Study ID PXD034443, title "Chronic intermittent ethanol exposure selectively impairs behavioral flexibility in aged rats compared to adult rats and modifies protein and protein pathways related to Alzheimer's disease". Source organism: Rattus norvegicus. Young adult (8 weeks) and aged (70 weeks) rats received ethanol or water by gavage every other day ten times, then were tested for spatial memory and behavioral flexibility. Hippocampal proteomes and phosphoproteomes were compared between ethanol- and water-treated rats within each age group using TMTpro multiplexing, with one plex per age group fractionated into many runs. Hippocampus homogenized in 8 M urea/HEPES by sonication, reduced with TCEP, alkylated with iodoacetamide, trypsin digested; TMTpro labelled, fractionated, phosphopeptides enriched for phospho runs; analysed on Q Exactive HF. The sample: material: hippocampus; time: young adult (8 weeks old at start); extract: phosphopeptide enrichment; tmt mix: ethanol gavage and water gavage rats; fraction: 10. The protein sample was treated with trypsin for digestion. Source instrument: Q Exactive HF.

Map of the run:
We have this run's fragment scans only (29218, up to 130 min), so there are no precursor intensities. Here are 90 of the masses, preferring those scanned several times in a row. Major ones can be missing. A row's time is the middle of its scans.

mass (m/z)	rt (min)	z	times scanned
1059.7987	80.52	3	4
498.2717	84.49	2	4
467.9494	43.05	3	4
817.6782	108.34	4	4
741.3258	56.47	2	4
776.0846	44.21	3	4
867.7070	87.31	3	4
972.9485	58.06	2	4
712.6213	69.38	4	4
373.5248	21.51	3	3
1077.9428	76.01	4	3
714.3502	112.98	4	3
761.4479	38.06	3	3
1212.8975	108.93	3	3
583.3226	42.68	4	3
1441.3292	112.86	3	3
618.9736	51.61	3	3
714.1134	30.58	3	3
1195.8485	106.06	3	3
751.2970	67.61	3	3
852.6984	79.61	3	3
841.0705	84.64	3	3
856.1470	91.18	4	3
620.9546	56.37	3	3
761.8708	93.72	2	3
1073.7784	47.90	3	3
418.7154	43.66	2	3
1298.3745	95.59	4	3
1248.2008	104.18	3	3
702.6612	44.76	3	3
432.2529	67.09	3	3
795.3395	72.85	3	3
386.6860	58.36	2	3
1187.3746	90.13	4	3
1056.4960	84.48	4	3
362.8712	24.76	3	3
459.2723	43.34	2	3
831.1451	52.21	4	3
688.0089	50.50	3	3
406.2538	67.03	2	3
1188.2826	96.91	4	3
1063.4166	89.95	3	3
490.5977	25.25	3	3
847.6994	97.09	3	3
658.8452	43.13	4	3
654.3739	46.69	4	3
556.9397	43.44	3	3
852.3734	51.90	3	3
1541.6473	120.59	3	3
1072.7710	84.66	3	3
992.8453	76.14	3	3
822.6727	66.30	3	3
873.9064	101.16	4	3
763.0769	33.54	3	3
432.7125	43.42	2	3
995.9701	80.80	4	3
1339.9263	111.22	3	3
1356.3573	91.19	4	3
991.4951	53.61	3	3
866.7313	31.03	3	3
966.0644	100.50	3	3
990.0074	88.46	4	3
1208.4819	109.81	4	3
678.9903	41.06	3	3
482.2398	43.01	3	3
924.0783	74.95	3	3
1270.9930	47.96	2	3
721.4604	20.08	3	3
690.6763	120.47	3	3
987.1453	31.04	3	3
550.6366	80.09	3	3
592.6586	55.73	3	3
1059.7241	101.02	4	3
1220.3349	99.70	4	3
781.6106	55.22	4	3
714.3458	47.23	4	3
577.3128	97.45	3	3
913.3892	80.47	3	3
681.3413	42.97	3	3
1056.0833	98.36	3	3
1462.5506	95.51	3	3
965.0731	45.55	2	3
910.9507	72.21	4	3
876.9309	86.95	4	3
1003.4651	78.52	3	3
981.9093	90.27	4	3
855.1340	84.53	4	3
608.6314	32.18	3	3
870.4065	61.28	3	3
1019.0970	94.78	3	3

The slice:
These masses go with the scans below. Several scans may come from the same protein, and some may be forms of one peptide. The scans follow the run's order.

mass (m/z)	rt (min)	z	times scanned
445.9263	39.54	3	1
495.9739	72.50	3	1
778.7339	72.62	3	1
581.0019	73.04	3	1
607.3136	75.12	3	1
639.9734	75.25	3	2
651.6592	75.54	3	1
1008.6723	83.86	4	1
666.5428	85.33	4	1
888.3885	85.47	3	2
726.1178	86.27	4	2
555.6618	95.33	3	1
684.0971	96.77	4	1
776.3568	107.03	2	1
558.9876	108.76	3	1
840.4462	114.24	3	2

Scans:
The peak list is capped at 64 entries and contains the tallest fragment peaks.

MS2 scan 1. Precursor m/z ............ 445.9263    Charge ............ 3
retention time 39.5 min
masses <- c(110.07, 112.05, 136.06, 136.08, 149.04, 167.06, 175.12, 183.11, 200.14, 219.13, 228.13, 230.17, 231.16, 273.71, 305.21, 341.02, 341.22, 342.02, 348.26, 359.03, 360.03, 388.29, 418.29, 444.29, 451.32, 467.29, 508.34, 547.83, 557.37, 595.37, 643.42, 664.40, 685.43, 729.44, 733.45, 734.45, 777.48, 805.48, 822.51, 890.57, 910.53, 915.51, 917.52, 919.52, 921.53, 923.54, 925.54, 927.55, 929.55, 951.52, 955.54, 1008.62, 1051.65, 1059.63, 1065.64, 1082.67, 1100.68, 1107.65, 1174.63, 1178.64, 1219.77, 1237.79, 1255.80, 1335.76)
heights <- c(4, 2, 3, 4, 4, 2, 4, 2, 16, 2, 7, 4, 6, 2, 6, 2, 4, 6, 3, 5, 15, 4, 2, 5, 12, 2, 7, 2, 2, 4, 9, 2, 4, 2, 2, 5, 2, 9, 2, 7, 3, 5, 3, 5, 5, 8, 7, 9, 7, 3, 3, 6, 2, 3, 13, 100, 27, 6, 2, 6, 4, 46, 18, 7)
Ranked matches: unidentified

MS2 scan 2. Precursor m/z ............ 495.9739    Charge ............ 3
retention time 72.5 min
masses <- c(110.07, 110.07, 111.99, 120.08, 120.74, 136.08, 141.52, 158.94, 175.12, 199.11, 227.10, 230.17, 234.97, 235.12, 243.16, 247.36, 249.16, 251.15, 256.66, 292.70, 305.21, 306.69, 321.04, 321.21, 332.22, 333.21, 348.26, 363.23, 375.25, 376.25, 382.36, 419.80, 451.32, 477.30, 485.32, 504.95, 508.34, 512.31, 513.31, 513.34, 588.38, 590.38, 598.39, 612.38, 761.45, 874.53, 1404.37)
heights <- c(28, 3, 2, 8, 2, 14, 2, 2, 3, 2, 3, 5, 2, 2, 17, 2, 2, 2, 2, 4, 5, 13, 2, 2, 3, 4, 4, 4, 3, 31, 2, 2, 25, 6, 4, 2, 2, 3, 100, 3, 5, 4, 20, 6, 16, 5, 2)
Ranked matches:
1) [TMTpro]-AHVLYFK[TMTpro] (confident)
What each peak is: y1+ at 451.32; y2+ at 598.39; y3+ at 761.45; y4+ at 874.53; b1+ at 376.25; b2+ at 513.31; b3+ at 612.38; b3++ at 306.69; b4++ at 363.23; a1+ at 348.26; a2+ at 485.32; immonium H at 110.07; immonium F at 120.08; immonium Y at 136.08; cleaved tag at 305.21

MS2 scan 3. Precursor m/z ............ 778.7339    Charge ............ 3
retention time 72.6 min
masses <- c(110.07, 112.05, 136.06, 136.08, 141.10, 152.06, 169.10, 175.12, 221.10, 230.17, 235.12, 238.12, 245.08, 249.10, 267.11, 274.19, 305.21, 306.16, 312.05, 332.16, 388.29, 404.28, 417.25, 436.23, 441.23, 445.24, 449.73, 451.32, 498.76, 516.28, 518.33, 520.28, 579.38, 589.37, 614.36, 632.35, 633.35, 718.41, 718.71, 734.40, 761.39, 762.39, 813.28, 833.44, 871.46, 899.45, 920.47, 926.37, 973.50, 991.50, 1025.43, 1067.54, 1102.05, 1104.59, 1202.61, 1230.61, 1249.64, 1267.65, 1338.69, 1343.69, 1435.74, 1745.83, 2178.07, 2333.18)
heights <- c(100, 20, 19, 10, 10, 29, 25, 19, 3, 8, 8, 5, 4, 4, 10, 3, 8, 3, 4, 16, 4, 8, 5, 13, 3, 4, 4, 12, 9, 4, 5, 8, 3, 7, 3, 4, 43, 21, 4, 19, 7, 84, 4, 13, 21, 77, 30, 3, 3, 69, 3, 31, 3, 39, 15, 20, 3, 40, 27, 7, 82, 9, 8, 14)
Ranked matches:
1) [TMTpro]-VNDEHPAYLASDEITTVR (confident)
What each peak is: y1+ at 175.12; y2+ at 274.19; y5+ at 589.37; y6+ at 718.41; y7+ at 833.44; y8+ at 920.47; y9+ at 991.50; y10+ at 1104.59; y11+ at 1267.65; y12+ at 1338.69; y13+ at 1435.74; b1+ at 404.28; b2+ at 518.33; b3+ at 633.35; b4+ at 762.39; b5+ at 899.45; b6++ at 498.76; b7+ at 1067.54; b8+ at 1230.61; b9+ at 1343.69; b13+ at 1745.83; y9-H2O+ at 973.50; y11-H2O+ at 1249.64; b5-H2O++ at 441.23; a4+ at 734.40; a5+ at 871.46; a8+ at 1202.61; internal PA-CO at 141.10; internal PA at 169.10; internal HP at 235.12; internal DE at 245.08; internal EH-H2O at 249.10; internal EH at 267.11; internal HPA at 306.16; internal PAY at 332.16; internal PAYL at 445.24; internal PAYLA at 516.28; immonium H at 110.07; immonium Y at 136.08; cleaved tag at 305.21

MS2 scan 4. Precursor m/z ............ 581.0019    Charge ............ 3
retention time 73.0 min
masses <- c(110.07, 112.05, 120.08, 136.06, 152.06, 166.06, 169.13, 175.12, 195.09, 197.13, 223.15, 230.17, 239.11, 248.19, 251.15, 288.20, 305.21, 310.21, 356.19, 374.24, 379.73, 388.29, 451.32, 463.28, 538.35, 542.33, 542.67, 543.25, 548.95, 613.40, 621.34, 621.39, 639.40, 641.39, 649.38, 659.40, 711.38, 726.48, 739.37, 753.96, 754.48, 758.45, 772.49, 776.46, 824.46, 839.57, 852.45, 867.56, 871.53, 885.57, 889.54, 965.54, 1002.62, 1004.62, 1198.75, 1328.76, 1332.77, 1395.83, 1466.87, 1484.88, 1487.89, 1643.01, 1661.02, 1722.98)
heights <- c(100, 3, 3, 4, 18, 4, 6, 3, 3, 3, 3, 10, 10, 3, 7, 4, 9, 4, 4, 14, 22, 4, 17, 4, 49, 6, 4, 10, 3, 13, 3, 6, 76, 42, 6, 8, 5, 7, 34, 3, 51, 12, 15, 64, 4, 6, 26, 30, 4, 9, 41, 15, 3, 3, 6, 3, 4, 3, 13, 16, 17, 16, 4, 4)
Ranked matches:
1) [TMTpro]-S[Phospho]APVLIHTSK[TMTpro] (confident)
What each peak is: y1+ at 451.32; y2+ at 538.35; y3+ at 639.40; y4+ at 776.46; y5+ at 889.54; y6+ at 1002.62; y8+ at 1198.75; b2+ at 543.25; b4+ at 739.37; b5+ at 852.45; b6+ at 965.54; y3-H2O+ at 621.39; y4-H2O+ at 758.45; y4-H2O++ at 379.73; y5-H2O+ at 871.53; b3-H3PO4+ at 542.33; b4-H3PO4+ at 641.39; b5-H3PO4+ at 754.48; b6-H3PO4+ at 867.56; b7-H3PO4+ at 1004.62; a4+ at 711.38; a5+ at 824.46; internal PV-CO at 169.13; internal PV at 197.13; internal IH-CO at 223.15; internal HT at 239.11; internal IH at 251.15; internal PVL at 310.21; immonium H at 110.07; cleaved tag at 305.21

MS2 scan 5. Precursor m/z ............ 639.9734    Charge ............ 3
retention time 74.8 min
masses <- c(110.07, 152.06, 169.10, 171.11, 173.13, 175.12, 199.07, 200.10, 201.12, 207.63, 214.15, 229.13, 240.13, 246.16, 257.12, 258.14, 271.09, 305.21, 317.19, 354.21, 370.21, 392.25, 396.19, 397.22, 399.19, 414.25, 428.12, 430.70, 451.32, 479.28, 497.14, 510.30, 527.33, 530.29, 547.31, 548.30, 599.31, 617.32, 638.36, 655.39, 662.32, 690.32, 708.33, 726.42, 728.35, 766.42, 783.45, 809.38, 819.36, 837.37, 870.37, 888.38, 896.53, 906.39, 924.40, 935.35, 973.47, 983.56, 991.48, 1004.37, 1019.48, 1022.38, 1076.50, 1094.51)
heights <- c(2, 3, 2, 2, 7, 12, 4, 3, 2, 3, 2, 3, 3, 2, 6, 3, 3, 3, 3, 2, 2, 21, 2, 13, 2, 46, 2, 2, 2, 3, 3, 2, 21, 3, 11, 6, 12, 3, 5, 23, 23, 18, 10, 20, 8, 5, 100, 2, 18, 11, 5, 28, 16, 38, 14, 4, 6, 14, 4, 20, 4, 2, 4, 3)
Ranked matches:
1) [TMTpro]-SSS[Phospho]C[Carbamidomethyl]ESLGAQLPAAR (fairly confident)
What each peak is: y1+ at 175.12; y2+ at 246.16; y3+ at 317.19; y4+ at 414.25; y4++ at 207.63; y5+ at 527.33; y6+ at 655.39; y7+ at 726.42; y8+ at 783.45; y9+ at 896.53; y10+ at 983.56; b1+ at 392.25; b2+ at 479.28; b5+ at 935.35; b6+ at 1022.38; y2-NH3+ at 229.13; y4-NH3+ at 397.22; y5-NH3+ at 510.30; y6-NH3+ at 638.36; y8-NH3+ at 766.42; b3-H3PO4+ at 548.30; b4-H3PO4+ at 708.33; b5-H3PO4+ at 837.37; b6-H3PO4+ at 924.40; b6-H2O+ at 1004.37; b8-H3PO4+ at 1094.51; internal PA at 169.10; internal LG at 171.11; internal SL-CO at 173.13; internal AQ at 200.10; internal SL at 201.12; internal PAA at 240.13; internal GAQ at 257.12; internal SLG at 258.14; internal LGAQ at 370.21; cleaved tag at 305.21

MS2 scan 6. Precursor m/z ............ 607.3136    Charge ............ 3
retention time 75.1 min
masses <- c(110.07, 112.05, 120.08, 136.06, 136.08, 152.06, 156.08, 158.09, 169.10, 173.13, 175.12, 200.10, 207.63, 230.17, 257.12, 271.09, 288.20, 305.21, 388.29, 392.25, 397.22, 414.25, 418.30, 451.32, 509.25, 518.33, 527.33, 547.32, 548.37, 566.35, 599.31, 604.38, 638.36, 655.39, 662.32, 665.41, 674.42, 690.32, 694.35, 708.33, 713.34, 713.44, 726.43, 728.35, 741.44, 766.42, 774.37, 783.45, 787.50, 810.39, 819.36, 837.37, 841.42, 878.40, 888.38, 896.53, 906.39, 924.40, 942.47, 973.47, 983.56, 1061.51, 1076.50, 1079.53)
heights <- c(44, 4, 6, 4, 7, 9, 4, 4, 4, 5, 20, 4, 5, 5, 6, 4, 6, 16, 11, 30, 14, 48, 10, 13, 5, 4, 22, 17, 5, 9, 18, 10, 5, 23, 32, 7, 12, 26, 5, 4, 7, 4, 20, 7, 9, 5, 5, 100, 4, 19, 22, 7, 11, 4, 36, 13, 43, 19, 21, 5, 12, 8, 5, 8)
Ranked matches:
1) [TMTpro]-SS[Dehydrated]SC[Carbamidomethyl]ESLGAQLPAAR (tentative)
2) [TMTpro]-SSS[Dehydrated]C[Carbamidomethyl]ESLGAQLPAAR (tentative)
Too few site-determining ions to place the modification firmly.
What each peak is (top candidate): y1+ at 175.12; y4+ at 414.25; y4++ at 207.63; y5+ at 527.33; y6+ at 655.39; y7+ at 726.43; y8+ at 783.45; y9+ at 896.53; y10+ at 983.56; b1+ at 392.25; b4+ at 708.33; b5+ at 837.37; b6+ at 924.40; y1-NH3+ at 158.09; y4-NH3+ at 397.22; y6-NH3+ at 638.36; y8-NH3+ at 766.42; b4-H2O+ at 690.32; b5-H2O+ at 819.36; b6-H2O+ at 906.39; b8-H2O+ at 1076.50; internal PA at 169.10; internal AQ at 200.10; internal GAQ at 257.12; cleaved tag at 305.21

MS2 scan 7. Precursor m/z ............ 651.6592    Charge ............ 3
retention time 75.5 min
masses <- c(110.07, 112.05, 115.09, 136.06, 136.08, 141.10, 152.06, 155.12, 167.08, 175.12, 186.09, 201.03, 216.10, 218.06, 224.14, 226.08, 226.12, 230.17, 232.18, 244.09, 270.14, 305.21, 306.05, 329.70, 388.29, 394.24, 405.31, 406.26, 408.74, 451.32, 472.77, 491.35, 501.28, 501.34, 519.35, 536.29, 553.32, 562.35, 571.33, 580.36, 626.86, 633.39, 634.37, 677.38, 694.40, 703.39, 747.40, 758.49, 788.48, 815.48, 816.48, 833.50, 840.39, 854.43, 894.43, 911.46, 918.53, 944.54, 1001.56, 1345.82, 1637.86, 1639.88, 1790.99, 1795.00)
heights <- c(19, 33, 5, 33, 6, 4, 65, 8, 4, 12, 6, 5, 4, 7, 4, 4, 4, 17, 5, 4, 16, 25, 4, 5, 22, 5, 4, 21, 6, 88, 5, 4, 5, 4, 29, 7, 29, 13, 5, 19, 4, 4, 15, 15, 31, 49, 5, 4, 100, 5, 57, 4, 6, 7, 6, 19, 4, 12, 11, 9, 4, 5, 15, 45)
Ranked matches:
1) [TMTpro]-TLDS[Phospho]LQGC[Carbamidomethyl]NEK[TMTpro] (confident)
What each peak is: y1+ at 451.32; y2+ at 580.36; y3+ at 694.40; y4+ at 854.43; y5+ at 911.46; b1+ at 406.26; b2+ at 519.35; b3+ at 634.37; y2-H2O+ at 562.35; y3-NH3+ at 677.38; y5-NH3+ at 894.43; b2-H2O+ at 501.34; b4-H3PO4+ at 703.39; b5-H3PO4+ at 816.48; b6-H3PO4+ at 944.54; b7-H3PO4+ at 1001.56; a2+ at 491.35; cleaved tag at 305.21

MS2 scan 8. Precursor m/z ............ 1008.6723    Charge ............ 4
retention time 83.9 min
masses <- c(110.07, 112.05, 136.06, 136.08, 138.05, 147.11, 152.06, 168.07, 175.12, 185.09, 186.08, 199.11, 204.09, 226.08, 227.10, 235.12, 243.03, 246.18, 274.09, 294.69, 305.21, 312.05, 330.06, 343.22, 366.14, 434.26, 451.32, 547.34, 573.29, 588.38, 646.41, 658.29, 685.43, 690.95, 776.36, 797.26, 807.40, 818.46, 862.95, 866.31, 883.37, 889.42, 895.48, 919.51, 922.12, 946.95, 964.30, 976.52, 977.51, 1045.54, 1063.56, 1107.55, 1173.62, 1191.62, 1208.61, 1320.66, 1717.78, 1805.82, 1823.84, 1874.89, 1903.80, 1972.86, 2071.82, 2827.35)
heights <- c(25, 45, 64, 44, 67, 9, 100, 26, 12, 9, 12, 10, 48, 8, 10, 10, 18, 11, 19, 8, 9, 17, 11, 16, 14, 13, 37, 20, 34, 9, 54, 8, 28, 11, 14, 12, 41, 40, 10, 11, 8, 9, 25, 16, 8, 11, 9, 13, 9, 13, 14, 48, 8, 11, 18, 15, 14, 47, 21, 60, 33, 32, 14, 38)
Ranked matches:
1) [TMTpro]-ELVGDTGSQEGDNEQPS[Phospho]GS[Phospho]EAEEDPSAS[Phospho]PHK[TMTpro] (tentative)
2) [TMTpro]-ELVGDTGSQEGDNEQPS[Phospho]GS[Phospho]EAEEDPS[Phospho]ASPHK[TMTpro] (doubtful)
Too few site-determining ions to place the modification firmly.
What each peak is (top candidate): y1+ at 451.32; y2+ at 588.38; y2++ at 294.69; y3+ at 685.43; y3++ at 343.22; y7+ at 1107.55; y11++ at 776.36; b1+ at 434.26; b2+ at 547.34; b3+ at 646.41; b5+ at 818.46; b6+ at 919.51; b7+ at 976.52; b8+ at 1063.56; b9+ at 1191.62; b10+ at 1320.66; b8-H2O+ at 1045.54; b9-H2O+ at 1173.62; b14-H2O+ at 1717.78; immonium H at 110.07; cleaved tag at 305.21

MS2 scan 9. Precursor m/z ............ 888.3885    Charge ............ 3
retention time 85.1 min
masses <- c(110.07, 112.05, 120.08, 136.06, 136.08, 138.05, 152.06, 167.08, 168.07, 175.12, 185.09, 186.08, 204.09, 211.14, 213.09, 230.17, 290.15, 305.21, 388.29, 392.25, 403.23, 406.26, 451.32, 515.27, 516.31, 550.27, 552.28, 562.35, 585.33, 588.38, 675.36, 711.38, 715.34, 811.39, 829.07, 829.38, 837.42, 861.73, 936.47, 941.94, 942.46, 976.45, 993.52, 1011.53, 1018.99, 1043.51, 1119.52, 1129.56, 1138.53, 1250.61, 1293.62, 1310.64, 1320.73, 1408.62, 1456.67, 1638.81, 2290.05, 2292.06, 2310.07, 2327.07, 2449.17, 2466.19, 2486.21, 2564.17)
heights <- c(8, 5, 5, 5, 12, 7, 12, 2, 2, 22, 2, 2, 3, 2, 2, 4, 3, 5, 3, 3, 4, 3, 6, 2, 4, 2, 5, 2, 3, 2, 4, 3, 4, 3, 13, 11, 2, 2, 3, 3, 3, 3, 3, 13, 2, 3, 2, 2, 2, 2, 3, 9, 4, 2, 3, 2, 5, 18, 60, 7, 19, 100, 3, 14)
Ranked matches:
1) [TMTpro]-SC[Carbamidomethyl]YNLTNPS[Phospho]DSGRGSS[Phospho]LLDR (tentative)
2) [TMTpro]-SC[Carbamidomethyl]YNLTNPSDSGRGS[Phospho]S[Phospho]LLDR (doubtful)
3) [TMTpro]-SC[Carbamidomethyl]YNLTNPSDS[Phospho]GRGSS[Phospho]LLDR (doubtful)
Too few site-determining ions to place the modification firmly.
What each peak is (top candidate): y1+ at 175.12; y2+ at 290.15; y3+ at 403.23; y4+ at 516.31; b1+ at 392.25; b2+ at 552.28; b3+ at 715.34; b4+ at 829.38; b5+ at 942.46; b6+ at 1043.51; y5-H3PO4+ at 585.33; y10-H3PO4++ at 515.27; y13-H3PO4+ at 1408.62; b15-H3PO4++ at 941.94; b18-H3PO4++ at 1138.53; immonium Y at 136.08; cleaved tag at 305.21

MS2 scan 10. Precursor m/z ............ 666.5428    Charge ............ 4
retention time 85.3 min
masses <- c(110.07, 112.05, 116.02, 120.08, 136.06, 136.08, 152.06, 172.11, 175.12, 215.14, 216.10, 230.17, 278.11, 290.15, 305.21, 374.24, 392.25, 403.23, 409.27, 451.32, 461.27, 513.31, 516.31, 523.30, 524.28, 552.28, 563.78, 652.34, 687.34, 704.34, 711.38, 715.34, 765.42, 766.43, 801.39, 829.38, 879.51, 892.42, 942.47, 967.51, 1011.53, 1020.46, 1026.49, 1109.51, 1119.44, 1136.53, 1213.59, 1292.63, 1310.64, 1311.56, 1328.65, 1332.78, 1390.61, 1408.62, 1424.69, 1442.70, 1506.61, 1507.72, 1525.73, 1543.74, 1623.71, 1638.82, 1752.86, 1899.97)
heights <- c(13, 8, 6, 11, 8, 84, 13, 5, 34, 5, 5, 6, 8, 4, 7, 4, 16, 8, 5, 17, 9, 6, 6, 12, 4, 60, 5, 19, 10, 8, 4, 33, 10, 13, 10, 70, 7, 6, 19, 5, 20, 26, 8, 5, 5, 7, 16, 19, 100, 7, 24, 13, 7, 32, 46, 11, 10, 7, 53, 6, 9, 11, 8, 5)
Ranked matches:
1) [TMTpro]-SC[Carbamidomethyl]YNLT[Phospho]NPS[Phospho]DSGRGSSLLDR (doubtful)
2) [TMTpro]-SC[Carbamidomethyl]YNLTNPSDS[Phospho]GRGSS[Phospho]LLDR (doubtful)
3) [TMTpro]-SC[Carbamidomethyl]YNLTNPSDSGRGS[Phospho]S[Phospho]LLDR (doubtful)
4) [TMTpro]-SC[Carbamidomethyl]YNLTNPSDS[Phospho]GRGS[Phospho]SLLDR (doubtful)
Too few site-determining ions to place the modification firmly.
What each peak is (top candidate): y1+ at 175.12; y2+ at 290.15; y3+ at 403.23; y4+ at 516.31; y10++ at 524.28; b1+ at 392.25; b2+ at 552.28; b3+ at 715.34; b4+ at 829.38; b5+ at 942.47; y12-H2O+ at 1311.56; y13-H3PO4+ at 1328.65; y13-H2O+ at 1408.62; y14-H3PO4+ at 1442.70; y15-H3PO4+ at 1623.71; a3+ at 687.34; a4+ at 801.39; internal YN at 278.11; immonium Y at 136.08; cleaved tag at 305.21

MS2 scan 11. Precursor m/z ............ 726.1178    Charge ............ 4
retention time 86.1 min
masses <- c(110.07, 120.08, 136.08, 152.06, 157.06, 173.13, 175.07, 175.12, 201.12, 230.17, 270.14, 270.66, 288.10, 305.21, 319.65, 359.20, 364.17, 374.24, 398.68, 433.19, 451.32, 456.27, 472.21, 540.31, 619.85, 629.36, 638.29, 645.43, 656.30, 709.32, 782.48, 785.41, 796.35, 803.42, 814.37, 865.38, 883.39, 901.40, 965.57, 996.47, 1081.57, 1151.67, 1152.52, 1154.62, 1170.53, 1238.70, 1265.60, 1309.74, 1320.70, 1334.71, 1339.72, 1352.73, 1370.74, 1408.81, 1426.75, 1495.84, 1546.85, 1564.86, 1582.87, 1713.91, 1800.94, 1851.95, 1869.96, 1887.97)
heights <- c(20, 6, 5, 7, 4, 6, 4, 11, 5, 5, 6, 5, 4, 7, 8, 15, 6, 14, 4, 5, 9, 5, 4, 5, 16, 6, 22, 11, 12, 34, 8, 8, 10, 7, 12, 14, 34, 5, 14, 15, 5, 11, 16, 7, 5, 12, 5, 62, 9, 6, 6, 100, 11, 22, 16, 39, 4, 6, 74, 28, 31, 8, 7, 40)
Ranked matches:
1) [TMTpro]-S[Phospho]PSASSLSSMSSVASSVSSK[TMTpro]PSR (confident)
What each peak is: y1+ at 175.12; y3+ at 359.20; y6+ at 965.57; y8+ at 1151.67; y9+ at 1238.70; y9++ at 619.85; y10+ at 1309.74; y11+ at 1408.81; y12+ at 1495.84; y13+ at 1582.87; y14+ at 1713.91; y15+ at 1800.94; y16+ at 1887.97; b1+ at 472.21; b3+ at 656.30; b5+ at 814.37; b6+ at 901.40; y13-H2O+ at 1564.86; y16-H2O+ at 1869.96; b3-H2O+ at 638.29; b4-H3PO4+ at 629.36; b4-H2O+ at 709.32; b5-H2O+ at 796.35; b6-H3PO4+ at 803.42; b6-H2O+ at 883.39; b7-H2O+ at 996.47; b9-H2O+ at 1170.53; internal SS-H2O at 157.06; internal SL-CO at 173.13; internal SS at 175.07; internal SL at 201.12; cleaved tag at 305.21
Likely interfering peptide: [TMTpro]-QLVHELDEAEYQEIR (3+, m/z 726.05): b3+ at 645.43; b4+ at 782.48; y9+ at 1152.52; y10+ at 1265.60; b9+ at 1339.72

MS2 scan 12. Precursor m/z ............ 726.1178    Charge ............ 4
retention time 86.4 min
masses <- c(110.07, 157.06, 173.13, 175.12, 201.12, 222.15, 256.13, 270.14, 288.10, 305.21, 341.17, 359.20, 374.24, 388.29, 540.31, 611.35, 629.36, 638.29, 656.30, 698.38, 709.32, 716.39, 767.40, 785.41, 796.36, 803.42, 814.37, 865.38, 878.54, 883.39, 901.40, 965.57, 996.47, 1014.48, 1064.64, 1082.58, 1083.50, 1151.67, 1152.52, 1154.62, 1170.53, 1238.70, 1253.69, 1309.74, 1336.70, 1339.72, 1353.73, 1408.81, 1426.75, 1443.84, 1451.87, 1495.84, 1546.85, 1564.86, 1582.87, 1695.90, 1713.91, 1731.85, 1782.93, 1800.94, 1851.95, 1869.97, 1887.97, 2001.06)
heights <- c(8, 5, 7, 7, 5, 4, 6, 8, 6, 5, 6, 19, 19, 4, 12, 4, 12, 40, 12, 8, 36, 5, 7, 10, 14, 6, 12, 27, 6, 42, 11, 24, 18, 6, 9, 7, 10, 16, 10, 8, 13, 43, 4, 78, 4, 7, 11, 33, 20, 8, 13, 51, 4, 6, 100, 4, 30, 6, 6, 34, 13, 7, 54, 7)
Same precursor as scan 11 and at about the same time. Recurring here: scan 11's y9+, y10+, y11+, y12+, y13+, y14+, y15+ and y16+.
Ranked matches:
1) [TMTpro]-S[Phospho]PSASSLSSMSSVASSVSSK[TMTpro]PSR (confident)
What each peak is: y1+ at 175.12; y3+ at 359.20; y5+ at 878.54; y6+ at 965.57; y7+ at 1064.64; y8+ at 1151.67; y9+ at 1238.70; y10+ at 1309.74; y11+ at 1408.81; y12+ at 1495.84; y13+ at 1582.87; y14+ at 1713.91; y15+ at 1800.94; y16+ at 1887.97; y17+ at 2001.06; b3+ at 656.30; b5+ at 814.37; b6+ at 901.40; b7+ at 1014.48; y9-NH3++ at 611.35; y13-H2O+ at 1564.86; y14-H2O+ at 1695.90; y15-H2O+ at 1782.93; y16-H2O+ at 1869.97; b3-H2O+ at 638.29; b4-H3PO4+ at 629.36; b4-H2O+ at 709.32; b5-H3PO4+ at 716.39; b5-H2O+ at 796.36; b6-H3PO4+ at 803.42; b6-H2O+ at 883.39; b7-H2O+ at 996.47; b8-H2O+ at 1083.50; b9-H2O+ at 1170.53; internal SL-CO at 173.13; internal SL at 201.12; internal PSA at 256.13; cleaved tag at 305.21

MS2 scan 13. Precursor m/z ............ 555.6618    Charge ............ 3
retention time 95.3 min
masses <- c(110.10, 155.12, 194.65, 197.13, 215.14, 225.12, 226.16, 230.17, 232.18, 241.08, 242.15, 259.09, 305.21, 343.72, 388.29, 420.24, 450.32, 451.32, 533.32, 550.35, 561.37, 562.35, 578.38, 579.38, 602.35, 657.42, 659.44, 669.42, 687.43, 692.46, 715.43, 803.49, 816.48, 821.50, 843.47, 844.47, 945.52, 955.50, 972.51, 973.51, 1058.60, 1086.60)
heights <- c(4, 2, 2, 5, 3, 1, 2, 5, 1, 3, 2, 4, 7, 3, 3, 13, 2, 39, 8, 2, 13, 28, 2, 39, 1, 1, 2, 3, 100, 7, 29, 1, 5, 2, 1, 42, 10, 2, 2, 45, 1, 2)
Ranked matches:
1) [TMTpro]-DLS[Dehydrated]LEEIQK[TMTpro] (fairly confident)
What each peak is: y1+ at 451.32; y1++ at 226.16; y2+ at 579.38; y3+ at 692.46; y4+ at 821.50; b1+ at 420.24; b2+ at 533.32; b3+ at 602.35; b4+ at 715.43; b5+ at 844.47; b6+ at 973.51; b7+ at 1086.60; y2-H2O+ at 561.37; y2-NH3+ at 562.35; y4-H2O+ at 803.49; b6-H2O+ at 955.50; a4+ at 687.43; a5+ at 816.48; a6+ at 945.52; a7+ at 1058.60; internal EE-H2O at 241.08; internal IQ at 242.15; internal EE at 259.09; cleaved tag at 305.21

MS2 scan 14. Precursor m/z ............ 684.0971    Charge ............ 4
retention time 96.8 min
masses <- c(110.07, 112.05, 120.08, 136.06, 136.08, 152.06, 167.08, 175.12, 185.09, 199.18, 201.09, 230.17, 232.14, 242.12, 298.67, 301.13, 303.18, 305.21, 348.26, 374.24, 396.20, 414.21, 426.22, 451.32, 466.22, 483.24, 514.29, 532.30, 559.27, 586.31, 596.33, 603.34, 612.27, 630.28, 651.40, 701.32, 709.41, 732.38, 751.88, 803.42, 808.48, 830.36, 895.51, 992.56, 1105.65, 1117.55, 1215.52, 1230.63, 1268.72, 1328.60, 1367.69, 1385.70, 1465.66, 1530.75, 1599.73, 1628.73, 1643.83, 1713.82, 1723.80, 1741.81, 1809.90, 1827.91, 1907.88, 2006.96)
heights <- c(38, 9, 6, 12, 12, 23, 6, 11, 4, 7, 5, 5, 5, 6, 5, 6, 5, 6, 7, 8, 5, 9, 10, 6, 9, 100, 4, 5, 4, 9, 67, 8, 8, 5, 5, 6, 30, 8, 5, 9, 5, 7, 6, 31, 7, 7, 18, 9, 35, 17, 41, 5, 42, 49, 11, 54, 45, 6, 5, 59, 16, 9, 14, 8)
Ranked matches:
1) [TMTpro]-S[Phospho]ASAEAANEIHYIPSVLIGGHGR (confident)
What each peak is: y1+ at 175.12; y2+ at 232.14; y4+ at 426.22; y5+ at 483.24; y5++ at 242.12; y6+ at 596.33; y6++ at 298.67; y7+ at 709.41; y8+ at 808.48; y9+ at 895.51; y10+ at 992.56; y11+ at 1105.65; y12+ at 1268.72; b3+ at 630.28; b4+ at 701.32; b5+ at 830.36; b9+ at 1215.52; b10+ at 1328.60; b11+ at 1465.66; b12+ at 1628.73; b13+ at 1741.81; y5-NH3+ at 466.22; b3-H3PO4+ at 532.30; b3-H2O+ at 612.27; b4-H3PO4+ at 603.34; b5-H3PO4+ at 732.38; b6-H3PO4+ at 803.42; b9-H3PO4+ at 1117.55; b10-H3PO4+ at 1230.63; b11-H3PO4+ at 1367.69; b12-H3PO4+ at 1530.75; b13-H3PO4+ at 1643.83; b13-H2O+ at 1723.80; b15-H3PO4+ at 1827.91; b15-H2O+ at 1907.88; b16-H2O+ at 2006.96; a13+ at 1713.82; internal PS-H2O at 167.08; internal PS at 185.09; internal AE at 201.09; internal HY at 301.13; internal IHY at 414.21; immonium H at 110.07; immonium Y at 136.08; cleaved tag at 305.21

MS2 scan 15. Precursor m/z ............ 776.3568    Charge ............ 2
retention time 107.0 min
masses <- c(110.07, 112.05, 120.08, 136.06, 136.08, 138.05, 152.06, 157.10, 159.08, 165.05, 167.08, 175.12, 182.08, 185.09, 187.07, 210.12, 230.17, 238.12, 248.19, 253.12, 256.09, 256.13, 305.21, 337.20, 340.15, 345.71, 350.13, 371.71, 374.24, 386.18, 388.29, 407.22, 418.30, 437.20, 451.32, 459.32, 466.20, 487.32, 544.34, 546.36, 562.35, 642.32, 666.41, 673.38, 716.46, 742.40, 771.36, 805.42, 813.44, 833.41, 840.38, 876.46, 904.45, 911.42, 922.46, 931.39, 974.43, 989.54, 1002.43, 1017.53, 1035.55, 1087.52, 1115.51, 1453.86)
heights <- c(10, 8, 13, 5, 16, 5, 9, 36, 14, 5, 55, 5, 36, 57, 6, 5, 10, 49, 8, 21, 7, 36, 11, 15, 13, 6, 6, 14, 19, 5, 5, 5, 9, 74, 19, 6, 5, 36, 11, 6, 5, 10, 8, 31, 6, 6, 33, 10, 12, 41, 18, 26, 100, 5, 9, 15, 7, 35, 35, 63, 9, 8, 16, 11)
Ranked matches:
1) [TMTpro]-S[Phospho]IGEC[Carbamidomethyl]ALPSAY (confident)
What each peak is: y1+ at 182.08; y2+ at 253.12; y3+ at 340.15; y4+ at 437.20; b3+ at 642.32; b4+ at 771.36; b5+ at 931.39; b6+ at 1002.43; b7+ at 1115.51; b2-H3PO4+ at 487.32; b3-H3PO4+ at 544.34; b4-H3PO4+ at 673.38; b5-H3PO4+ at 833.41; b6-H3PO4+ at 904.45; b7-H3PO4+ at 1017.53; a6+ at 974.43; a7+ at 1087.52; internal PS-CO at 157.10; internal SA at 159.08; internal PS-H2O at 167.08; internal PS at 185.09; internal GE at 187.07; internal PSA-H2O at 238.12; internal PSA at 256.13; immonium Y at 136.08; cleaved tag at 305.21

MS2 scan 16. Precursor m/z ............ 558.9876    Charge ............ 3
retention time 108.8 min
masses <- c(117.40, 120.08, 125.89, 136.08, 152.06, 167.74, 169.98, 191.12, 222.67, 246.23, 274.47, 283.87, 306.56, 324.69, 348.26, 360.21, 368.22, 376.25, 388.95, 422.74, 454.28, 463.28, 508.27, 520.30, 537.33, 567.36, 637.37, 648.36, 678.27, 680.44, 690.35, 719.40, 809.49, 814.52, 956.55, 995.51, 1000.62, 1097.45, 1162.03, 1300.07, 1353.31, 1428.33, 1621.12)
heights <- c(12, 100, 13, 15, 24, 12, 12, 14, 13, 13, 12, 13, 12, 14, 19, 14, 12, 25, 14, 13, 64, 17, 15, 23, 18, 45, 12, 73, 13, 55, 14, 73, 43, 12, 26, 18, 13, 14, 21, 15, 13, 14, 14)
Ranked matches:
1) [TMTpro]-ASGQAFELILS[Dehydrated]PR (fairly confident)
What each peak is: y4+ at 454.28; y5+ at 567.36; y6+ at 680.44; y7+ at 809.49; y8+ at 956.55; b1+ at 376.25; b2+ at 463.28; b3+ at 520.30; b4+ at 648.36; b5+ at 719.40; b7+ at 995.51; a1+ at 348.26; immonium F at 120.08

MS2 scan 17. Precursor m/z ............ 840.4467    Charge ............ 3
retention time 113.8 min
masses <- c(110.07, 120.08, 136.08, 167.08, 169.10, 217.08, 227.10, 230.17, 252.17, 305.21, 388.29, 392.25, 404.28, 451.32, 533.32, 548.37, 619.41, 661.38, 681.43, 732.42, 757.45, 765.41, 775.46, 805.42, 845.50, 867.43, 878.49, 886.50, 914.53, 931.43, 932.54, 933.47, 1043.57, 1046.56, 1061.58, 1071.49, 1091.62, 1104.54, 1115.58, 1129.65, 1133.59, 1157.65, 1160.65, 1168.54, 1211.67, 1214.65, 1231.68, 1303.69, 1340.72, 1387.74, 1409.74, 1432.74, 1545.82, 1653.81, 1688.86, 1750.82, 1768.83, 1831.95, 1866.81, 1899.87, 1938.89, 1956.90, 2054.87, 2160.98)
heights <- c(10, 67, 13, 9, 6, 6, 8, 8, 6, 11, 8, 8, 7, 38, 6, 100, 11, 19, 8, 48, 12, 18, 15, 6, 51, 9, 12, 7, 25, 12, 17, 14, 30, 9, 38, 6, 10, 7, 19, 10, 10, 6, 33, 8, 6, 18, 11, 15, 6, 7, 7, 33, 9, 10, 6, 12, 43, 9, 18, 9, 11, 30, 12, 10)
Ranked matches:
1) [TMTpro]-VEQALSEVASSLQSS[Phospho]APK[TMTpro] (tentative)
2) [TMTpro]-VEQALSEVASSLQS[Phospho]SAPK[TMTpro] (tentative)
Too few site-determining ions to place the modification firmly.
What each peak is (top candidate): y1+ at 451.32; y2+ at 548.37; y3+ at 619.41; b1+ at 404.28; b2+ at 533.32; b3+ at 661.38; b4+ at 732.42; b5+ at 845.50; b6+ at 932.54; b7+ at 1061.58; b8+ at 1160.65; b9+ at 1231.68; y5-H3PO4+ at 775.46; b6-H2O+ at 914.53; b7-H2O+ at 1043.57; b9-NH3+ at 1214.65; b11-H2O+ at 1387.74; internal AP at 169.10; internal SE at 217.08; cleaved tag at 305.21

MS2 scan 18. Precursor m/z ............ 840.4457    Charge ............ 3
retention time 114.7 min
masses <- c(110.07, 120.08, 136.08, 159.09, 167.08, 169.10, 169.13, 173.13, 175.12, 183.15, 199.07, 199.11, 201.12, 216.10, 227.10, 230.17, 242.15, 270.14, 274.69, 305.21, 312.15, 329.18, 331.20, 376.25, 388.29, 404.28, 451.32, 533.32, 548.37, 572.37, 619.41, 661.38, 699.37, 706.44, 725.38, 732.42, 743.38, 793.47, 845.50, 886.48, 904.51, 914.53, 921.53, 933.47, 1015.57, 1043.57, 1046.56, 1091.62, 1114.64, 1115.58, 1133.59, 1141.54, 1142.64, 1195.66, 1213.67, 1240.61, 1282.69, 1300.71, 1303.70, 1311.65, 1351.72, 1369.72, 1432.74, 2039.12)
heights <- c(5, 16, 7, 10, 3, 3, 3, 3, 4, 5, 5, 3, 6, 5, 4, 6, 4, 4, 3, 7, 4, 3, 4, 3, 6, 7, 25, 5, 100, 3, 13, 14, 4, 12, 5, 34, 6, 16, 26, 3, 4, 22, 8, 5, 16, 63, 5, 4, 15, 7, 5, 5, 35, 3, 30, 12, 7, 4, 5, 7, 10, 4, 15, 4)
Ranked matches:
1) [TMTpro]-VEQALS[Phospho]EVASSLQSSAPK[TMTpro] (confident)
What each peak is: y1+ at 451.32; y2+ at 548.37; y2++ at 274.69; y3+ at 619.41; y4+ at 706.44; y5+ at 793.47; y6+ at 921.53; b1+ at 404.28; b2+ at 533.32; b3+ at 661.38; b4+ at 732.42; b5+ at 845.50; b7+ at 1141.54; b8+ at 1240.61; b9+ at 1311.65; y6-NH3+ at 904.51; b6-H3PO4+ at 914.53; b7-H3PO4+ at 1043.57; b8-H3PO4+ at 1142.64; b9-H3PO4+ at 1213.67; b10-H3PO4+ at 1300.71; internal AP at 169.10; internal SL-CO at 173.13; internal SL at 201.12; internal QS at 216.10; internal LQ at 242.15; internal SLQ at 329.18; cleaved tag at 305.21

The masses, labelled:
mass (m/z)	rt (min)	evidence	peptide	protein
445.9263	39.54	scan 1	unassigned	-
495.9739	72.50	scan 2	[TMTpro]-AHVLYFK[TMTpro]	Ttc7b
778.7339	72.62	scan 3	[TMTpro]-VNDEHPAYLASDEITTVR	Opa1
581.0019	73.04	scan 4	[TMTpro]-S[Phospho]APVLIHTSK[TMTpro]	Ralgapa1
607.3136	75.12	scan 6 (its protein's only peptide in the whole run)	[TMTpro]-SS[Dehydrated]SC[Carbamidomethyl]ESLGAQLPAAR (site uncertain)	Mtmr2 (rests on one peptide)
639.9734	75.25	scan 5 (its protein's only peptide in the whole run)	[TMTpro]-SSS[Phospho]C[Carbamidomethyl]ESLGAQLPAAR	Mtmr2 (rests on one peptide)
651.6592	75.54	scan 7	[TMTpro]-TLDS[Phospho]LQGC[Carbamidomethyl]NEK[TMTpro]	Astn1
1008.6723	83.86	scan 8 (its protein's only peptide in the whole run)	[TMTpro]-ELVGDTGSQEGDNEQPS[Phospho]GS[Phospho]EAEEDPSAS[Phospho]PHK[TMTpro] (uncertain)	Smim13, if the peptide is right (rests on one peptide)
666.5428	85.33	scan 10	[TMTpro]-SC[Carbamidomethyl]YNLT[Phospho]NPS[Phospho]DSGRGSSLLDR (only a guess)	Ttc7b, if the peptide is right
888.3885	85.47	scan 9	[TMTpro]-SC[Carbamidomethyl]YNLTNPS[Phospho]DSGRGSS[Phospho]LLDR (site uncertain)	Ttc7b
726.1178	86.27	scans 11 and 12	[TMTpro]-S[Phospho]PSASSLSSMSSVASSVSSK[TMTpro]PSR	Clip1
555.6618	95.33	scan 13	[TMTpro]-DLS[Dehydrated]LEEIQK[TMTpro]	Stmn1 (or a close relative)
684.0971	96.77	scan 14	[TMTpro]-S[Phospho]ASAEAANEIHYIPSVLIGGHGR	Astn1
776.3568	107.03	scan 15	[TMTpro]-S[Phospho]IGEC[Carbamidomethyl]ALPSAY	Ralgapa1
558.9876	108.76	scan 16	[TMTpro]-ASGQAFELILS[Dehydrated]PR	Stmn1
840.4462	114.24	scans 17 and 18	[TMTpro]-VEQALS[Phospho]EVASSLQSSAPK[TMTpro]	Ttc7b

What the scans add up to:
- Scans 2, 9, 17 and 18: 3 peptides of Tetratricopeptide repeat protein 7B (Ttc7b, A0A8I6A7F1). These scans cover residues 225-231, 615-634 and 739-756 of its 914 residues. Scan 10 may belong here too.
- Scans 4 and 15: 2 peptides of Ral GTPase activating protein catalytic subunit alpha 1 (Ralgapa1, A0A8I5Y6U1). These scans cover residues 760-770 and 776-785 of its 2538 residues.
- Scans 7 and 14: 2 peptides of RCG46046 (Astn1, A6ID38). These scans cover residues 192-214 and 271-281 of its 1302 residues.
- Scans 13 and 16: 2 peptides of Stathmin (Stmn1, P13668). These scans cover residues 15-27 and 44-52 of its 149 residues. 1 of the peptides could also come from a close relative.